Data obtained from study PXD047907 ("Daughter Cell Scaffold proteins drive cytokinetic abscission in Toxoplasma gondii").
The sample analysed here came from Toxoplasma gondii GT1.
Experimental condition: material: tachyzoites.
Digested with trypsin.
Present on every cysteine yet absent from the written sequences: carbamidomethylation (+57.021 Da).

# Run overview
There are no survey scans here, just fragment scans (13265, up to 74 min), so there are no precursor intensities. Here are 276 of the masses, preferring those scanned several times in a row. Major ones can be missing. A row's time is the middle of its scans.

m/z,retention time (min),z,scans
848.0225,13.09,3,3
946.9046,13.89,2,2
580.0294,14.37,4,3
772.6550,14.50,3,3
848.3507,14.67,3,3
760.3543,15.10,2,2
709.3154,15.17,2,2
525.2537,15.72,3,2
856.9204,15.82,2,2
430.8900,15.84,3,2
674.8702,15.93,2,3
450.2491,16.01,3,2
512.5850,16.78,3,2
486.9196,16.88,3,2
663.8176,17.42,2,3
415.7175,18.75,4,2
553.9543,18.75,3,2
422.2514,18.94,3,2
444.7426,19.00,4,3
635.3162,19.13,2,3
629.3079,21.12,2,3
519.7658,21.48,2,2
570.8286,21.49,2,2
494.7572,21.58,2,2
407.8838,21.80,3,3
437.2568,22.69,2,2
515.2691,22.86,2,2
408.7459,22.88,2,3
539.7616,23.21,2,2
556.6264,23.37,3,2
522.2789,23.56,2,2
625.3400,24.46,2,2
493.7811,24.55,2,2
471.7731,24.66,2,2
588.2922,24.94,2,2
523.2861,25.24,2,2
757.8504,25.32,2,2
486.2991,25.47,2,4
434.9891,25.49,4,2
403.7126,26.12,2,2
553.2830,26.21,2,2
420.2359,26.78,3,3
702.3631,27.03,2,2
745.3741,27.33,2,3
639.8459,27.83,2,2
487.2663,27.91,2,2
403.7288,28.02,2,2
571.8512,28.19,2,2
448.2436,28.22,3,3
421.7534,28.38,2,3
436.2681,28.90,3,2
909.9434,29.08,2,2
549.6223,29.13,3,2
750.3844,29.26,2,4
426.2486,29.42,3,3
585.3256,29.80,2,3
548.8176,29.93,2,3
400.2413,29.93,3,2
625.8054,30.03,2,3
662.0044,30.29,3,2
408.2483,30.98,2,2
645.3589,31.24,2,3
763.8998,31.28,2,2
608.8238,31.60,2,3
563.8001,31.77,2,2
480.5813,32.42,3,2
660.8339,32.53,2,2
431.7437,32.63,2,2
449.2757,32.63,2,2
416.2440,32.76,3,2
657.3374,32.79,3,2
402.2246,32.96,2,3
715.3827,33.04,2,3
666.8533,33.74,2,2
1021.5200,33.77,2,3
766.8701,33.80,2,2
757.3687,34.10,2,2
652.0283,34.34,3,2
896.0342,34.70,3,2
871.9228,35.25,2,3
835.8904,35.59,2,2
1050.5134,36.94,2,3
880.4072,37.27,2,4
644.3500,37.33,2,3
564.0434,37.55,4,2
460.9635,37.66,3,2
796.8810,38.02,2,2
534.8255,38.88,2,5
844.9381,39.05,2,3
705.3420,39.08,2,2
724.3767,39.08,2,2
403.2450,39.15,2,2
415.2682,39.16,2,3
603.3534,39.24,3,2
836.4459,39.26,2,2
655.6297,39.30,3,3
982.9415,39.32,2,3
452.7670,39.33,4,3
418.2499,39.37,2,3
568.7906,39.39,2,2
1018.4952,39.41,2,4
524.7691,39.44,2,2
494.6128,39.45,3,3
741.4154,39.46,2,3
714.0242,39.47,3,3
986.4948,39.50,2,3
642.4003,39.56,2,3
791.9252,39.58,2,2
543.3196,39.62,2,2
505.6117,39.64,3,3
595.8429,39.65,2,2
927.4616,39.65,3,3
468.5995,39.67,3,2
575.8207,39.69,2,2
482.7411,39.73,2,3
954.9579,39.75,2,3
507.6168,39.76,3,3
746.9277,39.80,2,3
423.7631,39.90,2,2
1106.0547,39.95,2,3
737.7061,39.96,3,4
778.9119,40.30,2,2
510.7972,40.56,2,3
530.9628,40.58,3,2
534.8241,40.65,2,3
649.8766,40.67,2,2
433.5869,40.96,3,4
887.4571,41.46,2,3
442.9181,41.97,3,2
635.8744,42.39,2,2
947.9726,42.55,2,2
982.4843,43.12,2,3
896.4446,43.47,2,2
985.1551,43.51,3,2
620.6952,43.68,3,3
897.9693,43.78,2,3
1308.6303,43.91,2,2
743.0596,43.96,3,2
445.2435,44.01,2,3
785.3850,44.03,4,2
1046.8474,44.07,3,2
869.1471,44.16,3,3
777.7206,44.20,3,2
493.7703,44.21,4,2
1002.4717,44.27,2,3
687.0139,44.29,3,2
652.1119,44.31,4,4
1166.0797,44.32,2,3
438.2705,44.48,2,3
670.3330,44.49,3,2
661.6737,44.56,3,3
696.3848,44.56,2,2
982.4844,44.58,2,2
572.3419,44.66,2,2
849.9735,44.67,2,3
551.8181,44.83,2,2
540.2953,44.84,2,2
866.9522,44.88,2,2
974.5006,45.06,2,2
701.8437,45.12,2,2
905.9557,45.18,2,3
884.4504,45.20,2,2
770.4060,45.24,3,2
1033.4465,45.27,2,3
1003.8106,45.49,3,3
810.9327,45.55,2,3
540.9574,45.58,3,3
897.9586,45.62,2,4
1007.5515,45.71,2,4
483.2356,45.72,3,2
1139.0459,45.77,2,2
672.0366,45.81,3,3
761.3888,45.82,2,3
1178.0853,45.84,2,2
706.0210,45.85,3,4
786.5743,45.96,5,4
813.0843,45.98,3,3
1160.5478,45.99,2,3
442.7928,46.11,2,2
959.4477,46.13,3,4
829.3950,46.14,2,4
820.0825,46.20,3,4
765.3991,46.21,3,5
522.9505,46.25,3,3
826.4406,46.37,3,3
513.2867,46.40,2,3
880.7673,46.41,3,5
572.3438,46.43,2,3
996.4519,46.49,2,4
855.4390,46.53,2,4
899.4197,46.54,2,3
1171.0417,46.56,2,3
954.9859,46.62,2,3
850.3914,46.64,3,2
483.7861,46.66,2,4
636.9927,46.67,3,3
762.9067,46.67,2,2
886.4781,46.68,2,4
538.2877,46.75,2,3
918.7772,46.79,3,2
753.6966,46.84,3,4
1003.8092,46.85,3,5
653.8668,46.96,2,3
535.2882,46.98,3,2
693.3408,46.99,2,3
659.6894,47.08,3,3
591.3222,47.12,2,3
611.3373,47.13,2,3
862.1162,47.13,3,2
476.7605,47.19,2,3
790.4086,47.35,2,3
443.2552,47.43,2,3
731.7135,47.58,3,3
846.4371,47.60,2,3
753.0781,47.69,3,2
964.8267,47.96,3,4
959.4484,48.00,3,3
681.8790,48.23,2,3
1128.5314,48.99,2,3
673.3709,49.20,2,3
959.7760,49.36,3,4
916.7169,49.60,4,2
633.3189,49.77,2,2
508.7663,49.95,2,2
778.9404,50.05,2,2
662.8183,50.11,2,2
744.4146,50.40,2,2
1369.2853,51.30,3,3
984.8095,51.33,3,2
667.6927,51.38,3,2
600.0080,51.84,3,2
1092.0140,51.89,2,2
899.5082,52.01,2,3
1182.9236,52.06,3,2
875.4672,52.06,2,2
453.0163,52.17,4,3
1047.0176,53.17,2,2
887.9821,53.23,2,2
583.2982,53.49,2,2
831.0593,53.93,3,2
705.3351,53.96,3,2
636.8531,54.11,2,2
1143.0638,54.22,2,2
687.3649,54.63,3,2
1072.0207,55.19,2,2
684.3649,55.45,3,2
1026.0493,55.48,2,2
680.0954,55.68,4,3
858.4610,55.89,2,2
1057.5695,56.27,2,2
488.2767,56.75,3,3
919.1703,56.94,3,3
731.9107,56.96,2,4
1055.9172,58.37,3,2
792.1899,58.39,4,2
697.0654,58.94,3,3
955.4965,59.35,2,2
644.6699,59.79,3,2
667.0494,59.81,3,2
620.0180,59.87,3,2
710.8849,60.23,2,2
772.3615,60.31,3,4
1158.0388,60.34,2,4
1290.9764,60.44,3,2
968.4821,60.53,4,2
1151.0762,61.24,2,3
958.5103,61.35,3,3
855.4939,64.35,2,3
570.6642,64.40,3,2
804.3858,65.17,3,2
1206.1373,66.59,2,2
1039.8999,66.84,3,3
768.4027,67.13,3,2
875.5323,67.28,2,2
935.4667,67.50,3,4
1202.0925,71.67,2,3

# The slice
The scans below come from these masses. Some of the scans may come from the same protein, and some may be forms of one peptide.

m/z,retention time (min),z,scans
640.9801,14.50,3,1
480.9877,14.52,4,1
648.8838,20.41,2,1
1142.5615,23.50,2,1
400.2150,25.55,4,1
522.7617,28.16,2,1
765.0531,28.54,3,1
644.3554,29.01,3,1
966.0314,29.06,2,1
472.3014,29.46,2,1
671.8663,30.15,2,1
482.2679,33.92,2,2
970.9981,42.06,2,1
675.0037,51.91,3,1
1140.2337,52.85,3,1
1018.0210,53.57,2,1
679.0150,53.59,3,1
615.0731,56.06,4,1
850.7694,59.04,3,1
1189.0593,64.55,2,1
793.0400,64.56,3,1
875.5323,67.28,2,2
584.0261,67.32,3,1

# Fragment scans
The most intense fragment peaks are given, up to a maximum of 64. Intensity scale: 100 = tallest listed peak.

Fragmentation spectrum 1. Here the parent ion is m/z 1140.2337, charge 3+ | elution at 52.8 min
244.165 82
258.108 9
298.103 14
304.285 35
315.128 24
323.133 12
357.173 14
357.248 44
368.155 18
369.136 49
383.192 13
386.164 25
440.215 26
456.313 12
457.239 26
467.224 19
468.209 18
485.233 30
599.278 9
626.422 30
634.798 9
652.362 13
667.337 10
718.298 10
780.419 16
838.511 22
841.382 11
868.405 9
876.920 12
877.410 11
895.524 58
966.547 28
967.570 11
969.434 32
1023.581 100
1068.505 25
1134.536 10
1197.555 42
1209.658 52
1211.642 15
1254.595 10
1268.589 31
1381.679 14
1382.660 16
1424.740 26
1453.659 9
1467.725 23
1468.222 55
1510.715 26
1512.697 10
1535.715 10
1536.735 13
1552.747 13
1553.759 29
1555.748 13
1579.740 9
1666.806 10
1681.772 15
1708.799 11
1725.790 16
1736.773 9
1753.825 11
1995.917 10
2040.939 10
Peaks accounted for: y2+ = 244.165; internal GEA = 258.108; b3-NH3+ = 298.103; b3+ = 315.128; internal GEAV = 357.173; y3+ = 357.248; b4-H2O+ = 368.155; b4-NH3+ = 369.136; internal PGVE = 383.192; b4+ = 386.164; y4+ = 456.313; a5+ = 457.239; b5-H2O+ = 467.224; b5-NH3+ = 468.209; b5+ = 485.233; y6+ = 626.422; y8+ = 838.511; b15++ = 841.382; b16-NH3++ = 868.405; b16++ = 876.920; y9+ = 895.524; y10+ = 966.547; y11+ = 1023.581; prec-NH3+++ = 1134.536; y12+ = 1209.658; y25-H2O++ = 1381.679; y14+ = 1424.740; b13+ = 1453.659; y27++ = 1467.725; y27++ 13C = 1468.222; b14-NH3+ = 1535.715; y15-NH3+ = 1536.735; b14+ = 1552.747; y15+ = 1553.759; b30-NH3++ = 1579.740; b15+ = 1681.772
Match: QGEAVPGVERDWEVEALESQWGAGPDGLVLPK
Probability: 99%
Source protein: Uncharacterized protein (TGGT1_230940, S7V277)

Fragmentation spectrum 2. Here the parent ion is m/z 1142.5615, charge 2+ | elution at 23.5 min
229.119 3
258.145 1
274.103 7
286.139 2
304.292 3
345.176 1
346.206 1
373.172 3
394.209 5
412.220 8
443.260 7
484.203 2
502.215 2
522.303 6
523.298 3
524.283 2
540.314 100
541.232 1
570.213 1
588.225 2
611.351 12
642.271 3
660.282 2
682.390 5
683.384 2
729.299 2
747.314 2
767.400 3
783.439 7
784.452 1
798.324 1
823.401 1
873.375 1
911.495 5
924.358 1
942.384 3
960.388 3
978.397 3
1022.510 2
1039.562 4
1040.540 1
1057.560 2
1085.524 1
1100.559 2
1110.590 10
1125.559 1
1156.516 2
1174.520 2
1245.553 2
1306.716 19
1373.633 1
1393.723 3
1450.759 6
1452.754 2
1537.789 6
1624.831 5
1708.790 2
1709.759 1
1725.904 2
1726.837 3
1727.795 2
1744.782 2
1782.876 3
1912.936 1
Peaks accounted for: internal EV = 229.119; y2-NH3+ = 258.145; b3+ = 274.103; internal GEV = 286.139; a4+ = 345.176; y3+ = 346.206; b4+ = 373.172; internal PPAQ = 394.209; y4+ = 443.260; b5-H2O+ = 484.203; b5+ = 502.215; internal PVAQQ = 524.283; y5+ = 540.314; b6-H2O+ = 541.232; y6+ = 611.351; b7-H2O+ = 642.271; b7+ = 660.282; y7+ = 682.390; b8-H2O+ = 729.299; b8+ = 747.314; y8+ = 783.439; b10-H2O+ = 873.375; y9+ = 911.495; b11-H2O+ = 960.388; b11+ = 978.397; y10-NH3+ = 1022.510; y10+ = 1039.562; y11+ = 1110.590; b13-H2O+ = 1156.516; b13+ = 1174.520; b14+ = 1245.553; y13+ = 1306.716; b15+ = 1373.633; y14+ = 1393.723; y15+ = 1450.759; y16+ = 1537.789; y17+ = 1624.831; y18+ = 1725.904; b19-NH3+ = 1727.795; b19+ = 1744.782; y19+ = 1782.876
Match: SGEVEGTSSGSPVAQQTAAPPAQK
Probability: 99%
Source protein: Uncharacterized protein (TGGT1_230940, S7V277)

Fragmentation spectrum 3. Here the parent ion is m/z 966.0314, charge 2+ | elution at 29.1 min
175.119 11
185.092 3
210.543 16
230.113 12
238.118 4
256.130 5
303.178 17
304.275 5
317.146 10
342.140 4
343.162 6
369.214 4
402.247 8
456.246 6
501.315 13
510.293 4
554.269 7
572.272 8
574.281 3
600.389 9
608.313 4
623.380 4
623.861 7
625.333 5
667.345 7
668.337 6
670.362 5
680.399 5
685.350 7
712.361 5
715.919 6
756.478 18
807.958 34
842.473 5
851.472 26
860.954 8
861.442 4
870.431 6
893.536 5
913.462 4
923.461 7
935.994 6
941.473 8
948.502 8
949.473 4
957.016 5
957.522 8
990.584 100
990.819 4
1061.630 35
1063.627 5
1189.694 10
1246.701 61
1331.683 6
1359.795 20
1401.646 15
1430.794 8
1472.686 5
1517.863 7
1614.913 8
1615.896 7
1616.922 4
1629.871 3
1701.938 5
Peaks accounted for: y1+ = 175.119; internal SP = 185.092; b2+ = 230.113; internal PSA-H2O = 238.118; internal PSA = 256.130; y3+ = 303.178; b3+ = 317.146; internal SPSA = 343.162; internal PSAL = 369.214; y4+ = 402.247; y5+ = 501.315; b6+ = 572.272; y6+ = 600.389; y13++ = 623.861; b7-H2O+ = 667.345; b7-NH3+ = 668.337; y14++ = 680.399; b7+ = 685.350; y15++ = 715.919; y8+ = 756.478; y17++ = 807.958; y18-H2O++ = 842.473; y18++ = 851.472; b9+ = 870.431; y9+ = 893.536; b10-H2O+ = 923.461; b10+ = 941.473; prec-H2O++ = 957.016; prec-NH3++ = 957.522; y10+ = 990.584; y11+ = 1061.630; y12+ = 1189.694; y13+ = 1246.701; b14+ = 1331.683; y14+ = 1359.795; y16+ = 1517.863; y17+ = 1614.913; y18+ = 1701.938
Match: TQSPSALGQAPHGVVVVGAR
Probability: 99%
Source protein: Uncharacterized protein (TGGT1_230940, S7V277)

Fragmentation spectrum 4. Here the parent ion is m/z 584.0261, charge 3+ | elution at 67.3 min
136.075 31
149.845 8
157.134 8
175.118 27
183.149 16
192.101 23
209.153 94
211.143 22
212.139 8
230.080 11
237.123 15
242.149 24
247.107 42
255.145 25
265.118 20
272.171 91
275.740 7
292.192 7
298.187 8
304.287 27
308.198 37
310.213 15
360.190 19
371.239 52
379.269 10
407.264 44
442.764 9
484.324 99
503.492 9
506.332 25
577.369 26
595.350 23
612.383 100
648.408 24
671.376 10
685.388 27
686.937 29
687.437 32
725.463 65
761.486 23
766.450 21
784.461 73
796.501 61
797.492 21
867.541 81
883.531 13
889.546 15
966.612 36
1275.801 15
Peaks accounted for: Y immonium = 136.075; y1+ = 175.118; internal LP-CO = 183.149; internal LP = 211.143; a2+ = 237.123; internal LQ = 242.149; b2-H2O+ = 247.107; y2-NH3+ = 255.145; b2+ = 265.118; y2+ = 272.171; internal LPP = 308.198; internal PLV = 310.213; b3-H2O+ = 360.190; y3+ = 371.239; internal PPLV = 407.264; y4+ = 484.324; internal PPLVV = 506.332; internal PPLVVA = 577.369; y5-NH3+ = 595.350; y5+ = 612.383; b6+ = 685.388; y13++ = 686.937; y13++ 13C = 687.437; y6+ = 725.463; b7-H2O+ = 766.450; b7+ = 784.461; y7+ = 796.501; y8+ = 867.541; b8+ = 883.531; y9+ = 966.612; y12+ = 1275.801
Match: YTLPPLVVAALQLVPR
Probability: 99%
Source protein: Vacuolar protein sorting-associated protein 35 (TGGT1_242660, S7USD8)

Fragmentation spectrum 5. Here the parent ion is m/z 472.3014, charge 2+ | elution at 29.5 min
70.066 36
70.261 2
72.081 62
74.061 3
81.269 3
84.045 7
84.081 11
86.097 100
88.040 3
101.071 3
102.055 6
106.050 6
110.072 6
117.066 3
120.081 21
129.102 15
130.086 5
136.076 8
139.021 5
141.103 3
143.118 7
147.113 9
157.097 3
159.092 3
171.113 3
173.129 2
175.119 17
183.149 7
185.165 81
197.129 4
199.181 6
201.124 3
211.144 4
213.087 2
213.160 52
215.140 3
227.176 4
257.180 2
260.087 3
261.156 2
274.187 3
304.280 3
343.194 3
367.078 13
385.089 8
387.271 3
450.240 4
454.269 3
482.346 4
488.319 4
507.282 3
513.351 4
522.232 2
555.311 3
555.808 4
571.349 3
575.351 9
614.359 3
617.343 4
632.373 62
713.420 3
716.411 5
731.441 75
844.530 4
Peaks accounted for: V immonium = 72.081; T immonium = 74.061; L/I immonium = 86.097; internal VG-CO = 129.102; internal VG = 157.097; y1+ = 175.119; a2+ = 185.165; internal TL-H2O = 197.129; b2+ = 213.160; internal TL = 215.140; y2+ = 274.187; y3+ = 387.271; y4+ = 488.319; y5+ = 575.351; y6-H2O+ = 614.359; y6+ = 632.373; y7+ = 731.441; y8+ = 844.530
Match: VLVGSTLVR
Probability: 99%
Source protein: Vacuolar protein sorting-associated protein 35 (TGGT1_242660, S7USD8)

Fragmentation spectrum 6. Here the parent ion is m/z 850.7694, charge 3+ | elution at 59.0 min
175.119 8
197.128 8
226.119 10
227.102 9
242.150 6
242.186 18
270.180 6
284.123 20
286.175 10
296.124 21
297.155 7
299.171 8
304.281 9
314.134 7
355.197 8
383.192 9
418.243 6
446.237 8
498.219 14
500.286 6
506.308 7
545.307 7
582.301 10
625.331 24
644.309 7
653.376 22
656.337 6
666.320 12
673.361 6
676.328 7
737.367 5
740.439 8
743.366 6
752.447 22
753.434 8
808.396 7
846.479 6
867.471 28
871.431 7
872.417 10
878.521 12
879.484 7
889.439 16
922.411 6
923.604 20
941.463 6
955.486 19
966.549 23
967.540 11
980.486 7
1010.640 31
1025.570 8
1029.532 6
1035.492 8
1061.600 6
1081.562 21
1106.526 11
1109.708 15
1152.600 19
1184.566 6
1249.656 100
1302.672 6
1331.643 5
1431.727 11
Peaks accounted for: y1+ = 175.119; internal VP = 197.128; internal EP = 227.102; internal PAD = 284.123; internal SEP-H2O = 296.124; b3+ = 299.171; internal SEP = 314.134; internal SVPA = 355.197; internal VPAD = 383.192; y3-NH3+ = 418.243; b4+ = 446.237; internal PADVD = 498.219; y4+ = 506.308; b5+ = 545.307; y11++ = 625.331; y5+ = 653.376; b6-NH3+ = 656.337; b6+ = 673.361; b7-NH3+ = 743.366; y6+ = 752.447; y7+ = 867.471; b8-H2O+ = 871.431; b8-NH3+ = 872.417; b8+ = 889.439; y9+ = 1081.562; y10+ = 1152.600; b11-H2O+ = 1184.566; y11+ = 1249.656
Match: LANFVQSEPESVPADVDVFALFR
Probability: 99%
Source protein: Vacuolar protein sorting-associated protein 35 (TGGT1_242660, S7USD8)

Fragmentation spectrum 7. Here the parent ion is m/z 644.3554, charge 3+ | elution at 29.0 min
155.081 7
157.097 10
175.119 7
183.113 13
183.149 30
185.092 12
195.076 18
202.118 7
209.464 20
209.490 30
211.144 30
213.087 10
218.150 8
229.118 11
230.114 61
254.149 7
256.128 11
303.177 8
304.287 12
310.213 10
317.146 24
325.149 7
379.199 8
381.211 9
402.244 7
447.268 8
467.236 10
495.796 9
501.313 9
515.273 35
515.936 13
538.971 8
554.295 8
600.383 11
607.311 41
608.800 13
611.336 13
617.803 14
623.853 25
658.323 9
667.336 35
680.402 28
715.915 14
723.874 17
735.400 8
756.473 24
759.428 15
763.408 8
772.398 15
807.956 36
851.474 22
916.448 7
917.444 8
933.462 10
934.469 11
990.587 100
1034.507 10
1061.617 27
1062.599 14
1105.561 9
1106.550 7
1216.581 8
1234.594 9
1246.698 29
Same neutral mass as scan 3, at another charge and at about the same time. Recurring here: scan 3's y10+, y11+, y13+, y13++, y14++, y15++, y17++ and y18++.
Peaks accounted for: internal GV = 157.097; y1+ = 175.119; internal SP = 185.092; a2+ = 202.118; b2-NH3+ = 213.087; b2+ = 230.114; internal PSA = 256.128; y3+ = 303.177; b3+ = 317.146; y4+ = 402.244; y9++ = 447.268; y10++ = 495.796; y5+ = 501.313; y17+++ = 538.971; internal PSALGQ = 554.295; y6+ = 600.383; y13++ = 623.853; b7-H2O+ = 667.336; y14++ = 680.402; y15++ = 715.915; y8+ = 756.473; y16++ = 759.428; y17++ = 807.956; y18++ = 851.474; y10+ = 990.587; y11+ = 1061.617; y13+ = 1246.698
Match: TQSPSALGQAPHGVVVVGAR
Probability: 99%
Source protein: Uncharacterized protein (TGGT1_230940, S7V277)

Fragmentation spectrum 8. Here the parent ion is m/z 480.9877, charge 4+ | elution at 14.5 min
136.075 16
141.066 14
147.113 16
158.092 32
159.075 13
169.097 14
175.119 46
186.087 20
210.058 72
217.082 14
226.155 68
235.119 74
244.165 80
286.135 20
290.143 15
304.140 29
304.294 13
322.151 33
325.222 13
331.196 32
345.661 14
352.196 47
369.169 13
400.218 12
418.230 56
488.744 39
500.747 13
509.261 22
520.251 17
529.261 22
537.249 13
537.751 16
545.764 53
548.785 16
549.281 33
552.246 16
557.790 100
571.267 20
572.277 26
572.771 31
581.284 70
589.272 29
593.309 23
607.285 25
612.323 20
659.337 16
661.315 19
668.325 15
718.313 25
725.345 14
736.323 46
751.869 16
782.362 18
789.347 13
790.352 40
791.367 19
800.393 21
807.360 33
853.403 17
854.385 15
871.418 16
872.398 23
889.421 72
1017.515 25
Peaks accounted for: y1+ = 147.113; internal AP = 169.097; internal SE = 217.082; y2-H2O+ = 226.155; internal PH = 235.119; y2+ = 244.165; b3+ = 322.151; internal PKV = 325.222; y3+ = 331.196; y4-H2O+ = 400.218; y4+ = 418.230; y9-NH3++ = 500.747; y9++ = 509.261; b5+ = 520.251; y5-H2O+ = 529.261; y10-H2O++ = 548.785; y10-NH3++ = 549.281; y10++ = 557.790; b6-H2O+ = 589.272; y11++ = 593.309; b6+ = 607.285; y6+ = 661.315; b7-H2O+ = 718.313; b7+ = 736.323; y14++ = 751.869; b8-H2O+ = 789.347; y7+ = 790.352; y15++ = 800.393; b8+ = 807.360; y8-H2O+ = 871.418; y8-NH3+ = 872.398; y8+ = 889.421; y9+ = 1017.515
Match: SPHPTSEAPKVENESSPK
Probability: 99%
Source protein: Uncharacterized protein (TGGT1_230940, S7V277)

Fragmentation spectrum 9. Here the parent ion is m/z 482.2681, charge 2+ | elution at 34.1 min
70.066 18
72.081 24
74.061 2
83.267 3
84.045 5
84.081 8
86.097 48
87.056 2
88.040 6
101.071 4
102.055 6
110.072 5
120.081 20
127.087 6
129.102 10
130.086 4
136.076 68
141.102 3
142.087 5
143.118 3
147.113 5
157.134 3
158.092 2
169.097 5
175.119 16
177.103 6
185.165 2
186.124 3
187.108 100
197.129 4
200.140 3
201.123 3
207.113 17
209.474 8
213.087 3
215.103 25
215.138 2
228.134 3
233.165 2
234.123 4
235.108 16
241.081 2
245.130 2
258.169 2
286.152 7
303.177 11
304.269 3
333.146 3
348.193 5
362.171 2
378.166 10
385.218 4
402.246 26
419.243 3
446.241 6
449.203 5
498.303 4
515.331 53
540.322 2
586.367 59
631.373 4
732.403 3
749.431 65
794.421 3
Peaks accounted for: V immonium = 72.081; Q-NH3 immonium = 84.045; L/I immonium = 86.097; a1+ = 88.040; Q immonium = 101.071; Y immonium = 136.076; y1-NH3+ = 158.092; y1+ = 175.119; a2+ = 187.108; internal VQ-CO = 200.140; internal YA-CO = 207.113; b2+ = 215.103; internal VQ = 228.134; internal YA = 235.108; y4++ = 258.169; y2-NH3+ = 286.152; y2+ = 303.177; internal YAL = 348.193; b3+ = 378.166; y3-NH3+ = 385.218; y3+ = 402.246; b4+ = 449.203; y4-NH3+ = 498.303; y4+ = 515.331; y5+ = 586.367; y6-NH3+ = 732.403; y6+ = 749.431
Match: DVYALVQR
Probability: 99%
Source protein: Uncharacterized protein (TGGT1_230940, S7V277)

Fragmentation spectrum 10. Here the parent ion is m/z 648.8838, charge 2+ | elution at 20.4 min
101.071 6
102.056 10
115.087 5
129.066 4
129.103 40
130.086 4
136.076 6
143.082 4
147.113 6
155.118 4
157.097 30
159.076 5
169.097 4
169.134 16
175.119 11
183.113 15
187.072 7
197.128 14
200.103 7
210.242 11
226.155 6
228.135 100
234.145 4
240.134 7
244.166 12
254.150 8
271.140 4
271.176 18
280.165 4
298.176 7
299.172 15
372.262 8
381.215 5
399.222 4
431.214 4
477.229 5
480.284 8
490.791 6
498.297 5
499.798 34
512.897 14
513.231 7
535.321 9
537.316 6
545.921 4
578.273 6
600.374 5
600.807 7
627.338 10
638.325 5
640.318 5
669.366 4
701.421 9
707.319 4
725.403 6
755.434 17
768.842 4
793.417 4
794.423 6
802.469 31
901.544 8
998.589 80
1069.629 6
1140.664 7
Peaks accounted for: E immonium = 102.056; internal AA-CO = 115.087; a2+ = 129.103; y1-NH3+ = 130.086; internal AA = 143.082; y1+ = 147.113; b2+ = 157.097; internal AP = 169.097; internal PV-CO = 169.134; internal PV = 197.128; y2-H2O+ = 226.155; b3+ = 228.135; internal AAP = 240.134; y2+ = 244.166; a4+ = 271.176; internal PVT-H2O = 280.165; internal PVT = 298.176; b4+ = 299.172; y3+ = 372.262; internal PVTT = 399.222; internal TTVE = 431.214; y9-H2O++ = 490.791; internal PVTTV = 498.297; y9++ = 499.798; y10++ = 535.321; y5+ = 600.374; internal PVTTVE = 627.338; y6+ = 701.421; y7+ = 802.469; y8+ = 901.544; y9+ = 998.589; y10+ = 1069.629; y11+ = 1140.664
Match: GVAAPVTTVEKPK
Probability: 99%
Source protein: Uncharacterized protein (TGGT1_230940, S7V277)

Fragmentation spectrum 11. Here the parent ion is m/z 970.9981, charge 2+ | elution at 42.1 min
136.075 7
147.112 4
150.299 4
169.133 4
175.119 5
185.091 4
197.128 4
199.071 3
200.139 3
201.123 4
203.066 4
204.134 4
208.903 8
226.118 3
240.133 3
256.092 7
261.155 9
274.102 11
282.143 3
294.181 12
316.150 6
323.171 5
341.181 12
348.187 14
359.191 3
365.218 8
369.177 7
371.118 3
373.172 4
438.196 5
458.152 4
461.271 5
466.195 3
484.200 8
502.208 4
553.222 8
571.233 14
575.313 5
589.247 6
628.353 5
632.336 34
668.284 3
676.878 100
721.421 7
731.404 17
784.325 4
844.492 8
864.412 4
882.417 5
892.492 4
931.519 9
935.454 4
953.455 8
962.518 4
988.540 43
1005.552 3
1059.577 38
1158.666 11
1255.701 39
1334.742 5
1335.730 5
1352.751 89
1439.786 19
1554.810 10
Peaks accounted for: y1+ = 147.112; internal PV-CO = 169.133; internal SP = 185.091; internal PV = 197.128; internal SL = 201.123; internal DS = 203.066; y2+ = 204.134; b3-H2O+ = 256.092; y3+ = 261.155; b3+ = 274.102; internal SPP = 282.143; internal PPV = 294.181; internal SLD = 316.150; y4+ = 348.187; internal PPVA = 365.218; b4-H2O+ = 369.177; internal GSLD = 373.172; y5+ = 461.271; b5-H2O+ = 484.200; b6-H2O+ = 571.233; y6+ = 575.313; b6+ = 589.247; y14++ = 628.353; y7+ = 632.336; b7-H2O+ = 668.284; y15++ = 676.878; y8+ = 731.404; y9+ = 844.492; b9-H2O+ = 864.412; b9+ = 882.417; y10+ = 931.519; b10-H2O+ = 935.454; b10+ = 953.455; y11+ = 988.540; y12+ = 1059.577; y14+ = 1255.701; y15-H2O+ = 1334.742; y15-NH3+ = 1335.730; y15+ = 1352.751; y16+ = 1439.786; y17+ = 1554.810
Match: EGSLDSPPVAGSLVGNLSGGK
Probability: 99%
Source protein: Vacuolar protein sorting-associated protein 35 (TGGT1_242660, S7USD8)

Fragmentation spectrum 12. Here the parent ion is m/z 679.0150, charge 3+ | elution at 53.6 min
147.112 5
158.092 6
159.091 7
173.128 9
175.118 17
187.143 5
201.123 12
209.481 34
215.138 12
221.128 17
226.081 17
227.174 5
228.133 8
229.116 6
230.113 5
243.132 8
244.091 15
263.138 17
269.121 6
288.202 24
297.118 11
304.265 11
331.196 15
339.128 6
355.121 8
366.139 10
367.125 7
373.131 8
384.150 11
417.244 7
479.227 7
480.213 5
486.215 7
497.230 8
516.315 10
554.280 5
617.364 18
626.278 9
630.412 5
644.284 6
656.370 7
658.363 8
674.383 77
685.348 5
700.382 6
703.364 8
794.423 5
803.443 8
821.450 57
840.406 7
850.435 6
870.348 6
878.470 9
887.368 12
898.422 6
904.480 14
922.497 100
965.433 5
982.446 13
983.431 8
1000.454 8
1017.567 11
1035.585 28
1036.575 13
Peaks accounted for: y1-NH3+ = 158.092; internal SL-CO = 173.128; y1+ = 175.118; internal LT-CO = 187.143; internal SL = 201.123; internal LT = 215.138; b2-H2O+ = 226.081; internal LL = 227.174; internal NL = 228.133; internal VE = 229.116; internal LE = 243.132; b2+ = 244.091; y2+ = 288.202; b3-H2O+ = 297.118; b4-H2O+ = 384.150; y3+ = 417.244; internal LEEN = 486.215; b5-H2O+ = 497.230; y4+ = 516.315; y5+ = 617.364; b6-H2O+ = 626.278; b6+ = 644.284; y6-H2O+ = 656.370; y6+ = 674.383; y7-H2O+ = 803.443; y7+ = 821.450; b8-NH3+ = 870.348; b8+ = 887.368; y8-H2O+ = 904.480; y8+ = 922.497; b9-H2O+ = 982.446; b9-NH3+ = 983.431; b9+ = 1000.454; y9-H2O+ = 1017.567; y9+ = 1035.585
Match: ENASLEENLLTFGTVELR
Probability: 99%
Source protein: Uncharacterized protein (TGGT1_230940, S7V277)

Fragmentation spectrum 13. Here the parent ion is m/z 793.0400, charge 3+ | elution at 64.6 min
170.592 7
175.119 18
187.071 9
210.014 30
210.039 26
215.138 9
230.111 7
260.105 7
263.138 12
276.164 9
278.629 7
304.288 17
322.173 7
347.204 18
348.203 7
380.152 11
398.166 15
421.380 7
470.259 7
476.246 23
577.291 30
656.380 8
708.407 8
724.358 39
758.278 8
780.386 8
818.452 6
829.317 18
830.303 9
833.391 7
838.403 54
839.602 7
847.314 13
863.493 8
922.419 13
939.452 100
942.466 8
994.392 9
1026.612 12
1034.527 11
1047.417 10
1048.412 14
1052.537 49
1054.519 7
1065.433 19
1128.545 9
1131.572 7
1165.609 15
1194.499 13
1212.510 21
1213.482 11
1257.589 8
Peaks accounted for: y1+ = 175.119; b2+ = 187.071; internal LT = 215.138; a3+ = 230.111; y2+ = 276.164; y3+ = 347.204; b5-H2O+ = 398.166; y4+ = 476.246; y5+ = 577.291; y6+ = 724.358; b8-H2O+ = 758.278; b9-H2O+ = 829.317; b9-NH3+ = 830.303; y7+ = 838.403; b9+ = 847.314; y8-NH3+ = 922.419; y8+ = 939.452; b10+ = 994.392; y9-H2O+ = 1034.527; b11-H2O+ = 1047.417; b11-NH3+ = 1048.412; y9+ = 1052.537; b11+ = 1065.433; y10+ = 1165.609; b12-H2O+ = 1194.499; b12+ = 1212.510
Match: EGAGTMNDAFAFLLTNFTEATR
Probability: 99%
Source protein: Vacuolar protein sorting-associated protein 35 (TGGT1_242660, S7USD8)

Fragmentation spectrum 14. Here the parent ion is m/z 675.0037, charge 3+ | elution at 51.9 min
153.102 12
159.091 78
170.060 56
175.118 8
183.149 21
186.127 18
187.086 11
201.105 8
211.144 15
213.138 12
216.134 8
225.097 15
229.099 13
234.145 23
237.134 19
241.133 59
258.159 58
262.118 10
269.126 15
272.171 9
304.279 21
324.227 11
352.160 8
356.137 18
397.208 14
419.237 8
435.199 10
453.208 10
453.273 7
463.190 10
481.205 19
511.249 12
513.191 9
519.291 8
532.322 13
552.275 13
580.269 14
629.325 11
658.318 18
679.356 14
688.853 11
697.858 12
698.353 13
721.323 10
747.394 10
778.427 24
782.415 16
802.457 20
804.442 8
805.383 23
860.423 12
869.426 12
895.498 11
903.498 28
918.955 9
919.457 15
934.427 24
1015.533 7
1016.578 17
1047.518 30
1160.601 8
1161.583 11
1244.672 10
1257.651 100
Peaks accounted for: W immonium = 159.091; internal PL-CO = 183.149; internal PL = 211.144; y2-H2O+ = 216.134; y2+ = 234.145; internal VH = 237.134; a2+ = 258.159; internal FN = 262.118; internal PLL = 324.227; internal DVH = 352.160; y3+ = 397.208; internal PLLE = 453.273; internal EDVH = 481.205; y4+ = 511.249; y10++ = 629.325; y5+ = 658.318; y11-H2O++ = 688.853; y11++ = 697.858; y12++ = 747.394; y6+ = 805.383; y14-H2O++ = 860.423; y14++ = 869.426; y15++ = 918.955; y15++ 13C = 919.457; y7+ = 934.427; y8+ = 1047.518; y9+ = 1160.601; y10+ = 1257.651
Match: WVEDVHPLLEFFNYSK
Probability: 99%
Source protein: Uncharacterized protein (TGGT1_230940, S7V277)

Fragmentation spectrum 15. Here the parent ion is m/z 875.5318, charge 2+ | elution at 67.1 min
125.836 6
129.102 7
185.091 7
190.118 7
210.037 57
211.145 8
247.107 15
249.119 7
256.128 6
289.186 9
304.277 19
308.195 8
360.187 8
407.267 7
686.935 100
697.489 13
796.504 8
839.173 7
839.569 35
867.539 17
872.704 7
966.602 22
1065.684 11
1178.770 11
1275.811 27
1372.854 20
The same neutral mass as scan 4, in a different charge state and at about the same time. Shared peaks include that scan's y7+, y8+, y9+, y12+ and y13++.
Peaks accounted for: internal LP = 211.145; b2-H2O+ = 247.107; internal LPP = 308.195; b3-H2O+ = 360.187; internal PPLV = 407.267; y13++ = 686.935; y7+ = 796.504; y8+ = 867.539; y9+ = 966.602; y10+ = 1065.684; y11+ = 1178.770; y12+ = 1275.811; y13+ = 1372.854
Match: YTLPPLVVAALQLVPR
Probability: 90%
Source protein: Vacuolar protein sorting-associated protein 35 (TGGT1_242660, S7USD8)

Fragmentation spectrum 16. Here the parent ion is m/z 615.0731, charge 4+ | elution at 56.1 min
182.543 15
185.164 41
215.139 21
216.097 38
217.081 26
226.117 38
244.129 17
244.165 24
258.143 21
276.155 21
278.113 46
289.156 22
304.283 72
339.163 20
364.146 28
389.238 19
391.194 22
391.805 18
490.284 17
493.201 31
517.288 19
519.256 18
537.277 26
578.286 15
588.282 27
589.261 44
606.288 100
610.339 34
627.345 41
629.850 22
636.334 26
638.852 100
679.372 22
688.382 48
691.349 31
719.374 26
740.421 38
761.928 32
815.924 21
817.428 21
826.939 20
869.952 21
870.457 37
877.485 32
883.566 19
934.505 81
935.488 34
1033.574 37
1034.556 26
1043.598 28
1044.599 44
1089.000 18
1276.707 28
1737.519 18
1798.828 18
Peaks accounted for: internal TL = 215.139; b2+ = 216.097; internal SE = 217.081; internal VGS-H2O = 226.117; internal VGS = 244.129; y2-H2O+ = 258.143; y2+ = 276.155; internal YN = 278.113; internal SEF = 364.146; y3+ = 389.238; internal YNL = 391.194; y4+ = 490.284; b4+ = 493.201; y9++ = 517.288; internal QYNL = 519.256; b5-H2O+ = 588.282; b5-NH3+ = 589.261; b5+ = 606.288; y11++ = 610.339; y5+ = 627.345; y12-H2O++ = 629.850; y12++ = 638.852; y13-H2O++ = 679.372; y13++ = 688.382; b6+ = 719.374; y6+ = 740.421; y14++ = 761.928; y15-H2O++ = 817.428; y16++ = 869.952; y16++ 13C = 870.457; y7+ = 877.485; y8+ = 934.505; y9+ = 1033.574; y12+ = 1276.707
Match: SQYNLISEFVGSVVGHIHTLEK
Probability: 99%
Source protein: Vacuolar protein sorting-associated protein 35 (TGGT1_242660, S7USD8)

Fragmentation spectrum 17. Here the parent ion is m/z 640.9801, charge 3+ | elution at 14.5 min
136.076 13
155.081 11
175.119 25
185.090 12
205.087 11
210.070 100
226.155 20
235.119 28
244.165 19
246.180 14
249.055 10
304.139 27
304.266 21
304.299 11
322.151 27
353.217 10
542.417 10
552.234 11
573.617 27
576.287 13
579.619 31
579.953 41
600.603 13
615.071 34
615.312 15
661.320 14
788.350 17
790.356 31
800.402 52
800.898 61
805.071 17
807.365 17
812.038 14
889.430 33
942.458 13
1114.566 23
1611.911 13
The same neutral mass as scan 8, in a different charge state and at about the same time. Shared peaks include that scan's b3+, b8+, y2+, y6+, y7+, y8+ and y15++.
Peaks accounted for: b2+ = 185.090; y2-H2O+ = 226.155; y2+ = 244.165; b6++ = 304.139; b3+ = 322.151; y16+++ = 579.619; y16+++ 13C = 579.953; y6+ = 661.320; y7+ = 790.356; y15++ = 800.402; y15++ 13C = 800.898; b8+ = 807.365; y8+ = 889.430; y10+ = 1114.566
Match: SPHPTSEAPKVENESSPK
Probability: 90%
Source protein: Uncharacterized protein (TGGT1_230940, S7V277)

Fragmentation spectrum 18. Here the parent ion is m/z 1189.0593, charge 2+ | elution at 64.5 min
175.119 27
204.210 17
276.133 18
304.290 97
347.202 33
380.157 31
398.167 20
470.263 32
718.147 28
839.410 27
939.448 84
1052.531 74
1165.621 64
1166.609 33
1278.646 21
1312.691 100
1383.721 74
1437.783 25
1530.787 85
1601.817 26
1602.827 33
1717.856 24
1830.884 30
The same neutral mass as scan 13, in a different charge state and at about the same time. Recurring here: scan 13's y1+, y3+, y8+, y9+ and y10+.
Peaks accounted for: y1+ = 175.119; y3+ = 347.202; b5-H2O+ = 398.167; y8+ = 939.448; y9+ = 1052.531; y10+ = 1165.621; y11+ = 1312.691; y12+ = 1383.721; y13+ = 1530.787; y14+ = 1601.817; y14+ 13C = 1602.827; y16+ = 1830.884
Match: EGAGTMNDAFAFLLTNFTEATR
Probability: 90%
Source protein: Vacuolar protein sorting-associated protein 35 (TGGT1_242660, S7USD8)

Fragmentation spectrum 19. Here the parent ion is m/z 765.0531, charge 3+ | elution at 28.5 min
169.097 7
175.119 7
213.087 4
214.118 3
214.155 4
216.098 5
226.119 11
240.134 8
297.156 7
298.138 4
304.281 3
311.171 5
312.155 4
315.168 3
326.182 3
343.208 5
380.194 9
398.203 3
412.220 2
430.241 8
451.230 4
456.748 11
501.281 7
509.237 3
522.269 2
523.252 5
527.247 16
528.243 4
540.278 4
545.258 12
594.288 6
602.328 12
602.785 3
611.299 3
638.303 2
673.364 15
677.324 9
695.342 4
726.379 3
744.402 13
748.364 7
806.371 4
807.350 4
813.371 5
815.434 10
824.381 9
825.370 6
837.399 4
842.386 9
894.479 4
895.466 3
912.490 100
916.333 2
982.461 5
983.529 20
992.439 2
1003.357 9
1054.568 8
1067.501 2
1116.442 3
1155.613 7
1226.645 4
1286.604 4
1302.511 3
Peaks accounted for: internal AP = 169.097; y1+ = 175.119; b2-H2O+ = 213.087; internal VN = 214.118; internal NT = 216.098; internal PQ = 226.119; internal AAP = 240.134; internal APQ = 297.156; internal PEA = 298.138; internal AAPA = 311.171; b3-H2O+ = 312.155; internal TVN = 315.168; y3-NH3+ = 326.182; y3+ = 343.208; internal PQAT = 398.203; internal VNTP = 412.220; y4+ = 430.241; y10++ = 456.748; y5+ = 501.281; internal PEAPQ = 523.252; b5-H2O+ = 527.247; internal PQATAA = 540.278; b5+ = 545.258; internal PEAPQA = 594.288; y6+ = 602.328; y7+ = 673.364; y16++ = 726.379; y8+ = 744.402; y9+ = 815.434; b8-H2O+ = 824.381; b8-NH3+ = 825.370; b8+ = 842.386; y10-H2O+ = 894.479; y10-NH3+ = 895.466; y10+ = 912.490; y11+ = 983.529; y12+ = 1054.568; b10+ = 1067.501; y13+ = 1155.613; y14+ = 1226.645
Match: ETVNTPEAPQATAAPAAATASPAR
Probability: 99%
Source protein: Uncharacterized protein (TGGT1_230940, S7V277)

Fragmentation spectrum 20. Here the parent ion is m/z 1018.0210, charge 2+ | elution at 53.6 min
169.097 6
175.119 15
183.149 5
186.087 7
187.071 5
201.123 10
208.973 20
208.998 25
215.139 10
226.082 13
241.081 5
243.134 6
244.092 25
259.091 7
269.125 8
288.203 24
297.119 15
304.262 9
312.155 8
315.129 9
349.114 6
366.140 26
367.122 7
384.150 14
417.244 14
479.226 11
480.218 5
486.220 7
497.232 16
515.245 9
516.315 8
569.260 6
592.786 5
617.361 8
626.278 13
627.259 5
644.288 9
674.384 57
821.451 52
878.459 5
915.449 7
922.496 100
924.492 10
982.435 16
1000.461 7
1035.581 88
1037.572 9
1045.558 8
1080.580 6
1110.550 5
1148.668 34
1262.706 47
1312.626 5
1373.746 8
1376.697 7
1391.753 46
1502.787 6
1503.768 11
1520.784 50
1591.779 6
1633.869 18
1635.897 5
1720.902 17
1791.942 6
Same neutral mass as scan 12, at another charge and at about the same time. The peaks in common include that scan's y2+, y3+, y4+, y5+, y6+, y7+, y8+ and y9+.
Peaks accounted for: y1+ = 175.119; internal NA = 186.087; internal SL = 201.123; internal LT = 215.139; b2-H2O+ = 226.082; internal EE-H2O = 241.081; internal LE = 243.134; b2+ = 244.092; internal EE = 259.091; y2+ = 288.203; b3-H2O+ = 297.119; b3+ = 315.129; b4-H2O+ = 384.150; y3+ = 417.244; internal LEEN = 486.220; b5-H2O+ = 497.232; b5+ = 515.245; y4+ = 516.315; y5+ = 617.361; b6-H2O+ = 626.278; b6-NH3+ = 627.259; b6+ = 644.288; y6+ = 674.384; y7+ = 821.451; y8+ = 922.496; b9-H2O+ = 982.435; b9+ = 1000.461; y9+ = 1035.581; y10+ = 1148.668; y11+ = 1262.706; y12-H2O+ = 1373.746; y12+ = 1391.753; y13-H2O+ = 1502.787; y13-NH3+ = 1503.768; y13+ = 1520.784; y14+ = 1633.869; y15+ = 1720.902; y16+ = 1791.942
Match: ENASLEENLLTFGTVELR
Probability: 99%
Source protein: Uncharacterized protein (TGGT1_230940, S7V277)

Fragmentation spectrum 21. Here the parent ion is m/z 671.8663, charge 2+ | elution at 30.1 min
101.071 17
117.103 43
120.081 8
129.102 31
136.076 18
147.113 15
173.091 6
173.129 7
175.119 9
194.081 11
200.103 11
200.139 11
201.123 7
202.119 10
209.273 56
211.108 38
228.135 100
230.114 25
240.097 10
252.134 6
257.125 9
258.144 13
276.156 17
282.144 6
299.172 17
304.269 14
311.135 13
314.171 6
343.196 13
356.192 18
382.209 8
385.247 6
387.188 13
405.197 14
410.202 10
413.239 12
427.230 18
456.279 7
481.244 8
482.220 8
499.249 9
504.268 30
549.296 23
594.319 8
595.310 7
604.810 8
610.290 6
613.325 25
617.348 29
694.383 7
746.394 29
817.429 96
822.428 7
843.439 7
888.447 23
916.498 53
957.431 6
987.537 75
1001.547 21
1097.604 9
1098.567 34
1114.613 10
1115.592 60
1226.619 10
Peaks accounted for: Q immonium = 101.071; y1-H2O+ = 129.102; y1+ = 147.113; internal QA = 200.103; a2+ = 200.139; b2-NH3+ = 211.108; b2+ = 228.135; internal QQ = 257.125; y2-H2O+ = 258.144; y2+ = 276.156; internal QAV = 299.172; internal AEI = 314.171; b3+ = 356.192; y3-H2O+ = 387.188; y3+ = 405.197; b4-NH3+ = 410.202; internal VAEI = 413.239; b4+ = 427.230; y4+ = 504.268; y10-H2O++ = 549.296; y11-H2O++ = 613.325; y5+ = 617.348; y6+ = 746.394; y7+ = 817.429; b8-NH3+ = 822.428; y8+ = 916.498; y9+ = 987.537; y10-NH3+ = 1098.567; y10+ = 1115.592; y11-NH3+ = 1226.619
Match: VQQAVAEIVEEK
Probability: 99%
Source protein: Uncharacterized protein (TGGT1_230940, S7V277)

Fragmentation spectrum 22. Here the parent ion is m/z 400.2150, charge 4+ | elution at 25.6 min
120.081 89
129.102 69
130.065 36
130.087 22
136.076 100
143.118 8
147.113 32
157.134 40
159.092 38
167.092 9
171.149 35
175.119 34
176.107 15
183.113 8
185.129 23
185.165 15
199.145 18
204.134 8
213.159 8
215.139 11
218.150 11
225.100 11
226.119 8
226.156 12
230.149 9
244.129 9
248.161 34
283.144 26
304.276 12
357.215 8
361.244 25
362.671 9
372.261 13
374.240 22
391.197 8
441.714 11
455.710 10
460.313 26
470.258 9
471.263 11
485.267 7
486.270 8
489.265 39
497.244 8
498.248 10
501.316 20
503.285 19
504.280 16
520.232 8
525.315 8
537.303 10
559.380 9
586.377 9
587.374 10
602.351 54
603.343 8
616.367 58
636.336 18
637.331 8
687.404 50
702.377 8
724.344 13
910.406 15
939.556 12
Peaks accounted for: y1-H2O+ = 129.102; y1-NH3+ = 130.087; y1+ = 147.113; W immonium = 159.092; y2-H2O+ = 230.149; y2+ = 248.161; y3+ = 361.244; b7++ = 362.671; b8++ = 455.710; y4+ = 460.313; b9++ = 520.232; y5+ = 559.380; b7+ = 724.344; b8+ = 910.406
Match: KGHEQGSWEVVLTK
Probability: 99%
Source protein: Uncharacterized protein (TGGT1_230940, S7V277)

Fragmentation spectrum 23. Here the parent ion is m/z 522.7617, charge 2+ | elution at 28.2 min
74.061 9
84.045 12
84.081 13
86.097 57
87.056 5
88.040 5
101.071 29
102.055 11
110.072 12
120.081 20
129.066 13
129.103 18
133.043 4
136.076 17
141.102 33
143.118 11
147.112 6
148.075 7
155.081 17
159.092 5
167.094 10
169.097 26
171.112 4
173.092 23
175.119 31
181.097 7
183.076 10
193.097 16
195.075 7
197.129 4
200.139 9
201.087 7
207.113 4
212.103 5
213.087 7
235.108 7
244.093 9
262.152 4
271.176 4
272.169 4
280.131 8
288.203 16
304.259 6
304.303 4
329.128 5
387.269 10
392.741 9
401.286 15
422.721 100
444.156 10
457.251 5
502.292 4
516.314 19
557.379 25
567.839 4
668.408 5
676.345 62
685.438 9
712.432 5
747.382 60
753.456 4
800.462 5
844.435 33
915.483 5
Peaks accounted for: E-H2O immonium = 84.045; L/I immonium = 86.097; D immonium = 88.040; a1+ = 102.055; C(cam) immonium = 133.043; internal AP-CO = 141.102; internal AP = 169.097; a2+ = 173.092; y1+ = 175.119; b2-H2O+ = 183.076; b2+ = 201.087; y2-NH3+ = 271.176; b3-H2O+ = 280.131; y2+ = 288.203; internal PAC = 329.128; y3+ = 401.286; y7++ = 422.721; internal PACD = 444.156; y4+ = 516.314; y5+ = 676.345; y6+ = 747.382; y7+ = 844.435
Match: EAPACDILR
Probability: 99%
Source protein: Vacuolar protein sorting-associated protein 35 (TGGT1_242660, S7USD8)

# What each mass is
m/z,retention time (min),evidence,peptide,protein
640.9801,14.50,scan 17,SPHPTSEAPKVENESSPK,Uncharacterized protein (S7V277)
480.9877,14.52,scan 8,SPHPTSEAPKVENESSPK,Uncharacterized protein (S7V277)
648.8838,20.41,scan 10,GVAAPVTTVEKPK,Uncharacterized protein (S7V277)
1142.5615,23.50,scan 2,SGEVEGTSSGSPVAQQTAAPPAQK,Uncharacterized protein (S7V277)
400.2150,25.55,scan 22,KGHEQGSWEVVLTK,Uncharacterized protein (S7V277)
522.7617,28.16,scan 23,EAPACDILR,Vacuolar protein sorting-associated protein 35 (S7USD8)
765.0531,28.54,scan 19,ETVNTPEAPQATAAPAAATASPAR,Uncharacterized protein (S7V277)
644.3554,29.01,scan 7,TQSPSALGQAPHGVVVVGAR,Uncharacterized protein (S7V277)
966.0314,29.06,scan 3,TQSPSALGQAPHGVVVVGAR,Uncharacterized protein (S7V277)
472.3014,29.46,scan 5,VLVGSTLVR,Vacuolar protein sorting-associated protein 35 (S7USD8)
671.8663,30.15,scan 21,VQQAVAEIVEEK,Uncharacterized protein (S7V277)
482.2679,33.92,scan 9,DVYALVQR,Uncharacterized protein (S7V277)
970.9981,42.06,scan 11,EGSLDSPPVAGSLVGNLSGGK,Vacuolar protein sorting-associated protein 35 (S7USD8)
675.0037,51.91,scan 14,WVEDVHPLLEFFNYSK,Uncharacterized protein (S7V277)
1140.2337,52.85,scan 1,QGEAVPGVERDWEVEALESQWGAGPDGLVLPK,Uncharacterized protein (S7V277)
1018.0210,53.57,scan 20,ENASLEENLLTFGTVELR,Uncharacterized protein (S7V277)
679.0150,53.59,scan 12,ENASLEENLLTFGTVELR,Uncharacterized protein (S7V277)
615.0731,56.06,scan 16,SQYNLISEFVGSVVGHIHTLEK,Vacuolar protein sorting-associated protein 35 (S7USD8)
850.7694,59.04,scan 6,LANFVQSEPESVPADVDVFALFR,Vacuolar protein sorting-associated protein 35 (S7USD8)
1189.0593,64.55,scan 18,EGAGTMNDAFAFLLTNFTEATR,Vacuolar protein sorting-associated protein 35 (S7USD8)
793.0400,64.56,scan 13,EGAGTMNDAFAFLLTNFTEATR,Vacuolar protein sorting-associated protein 35 (S7USD8)
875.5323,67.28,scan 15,YTLPPLVVAALQLVPR,Vacuolar protein sorting-associated protein 35 (S7USD8)
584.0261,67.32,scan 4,YTLPPLVVAALQLVPR,Vacuolar protein sorting-associated protein 35 (S7USD8)

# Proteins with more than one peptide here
- Scans 1, 2, 3, 7, 8, 9, 10, 12, 14, 17, 19, 20, 21 and 22: 11 peptides of Uncharacterized protein (TGGT1_230940, S7V277). These scans cover residues 95-110, 112-119, 127-152, 249-280, 285-332, 393-410, 517-536, 574-591 and 598-610 of its 1523 residues.
- Scans 4, 5, 6, 11, 13, 15, 16, 18 and 23: 7 peptides of Vacuolar protein sorting-associated protein 35 (TGGT1_242660, S7USD8). These scans cover residues 118-126, 166-187, 213-221, 301-323, 350-370, 573-588 and 678-699 of its 852 residues.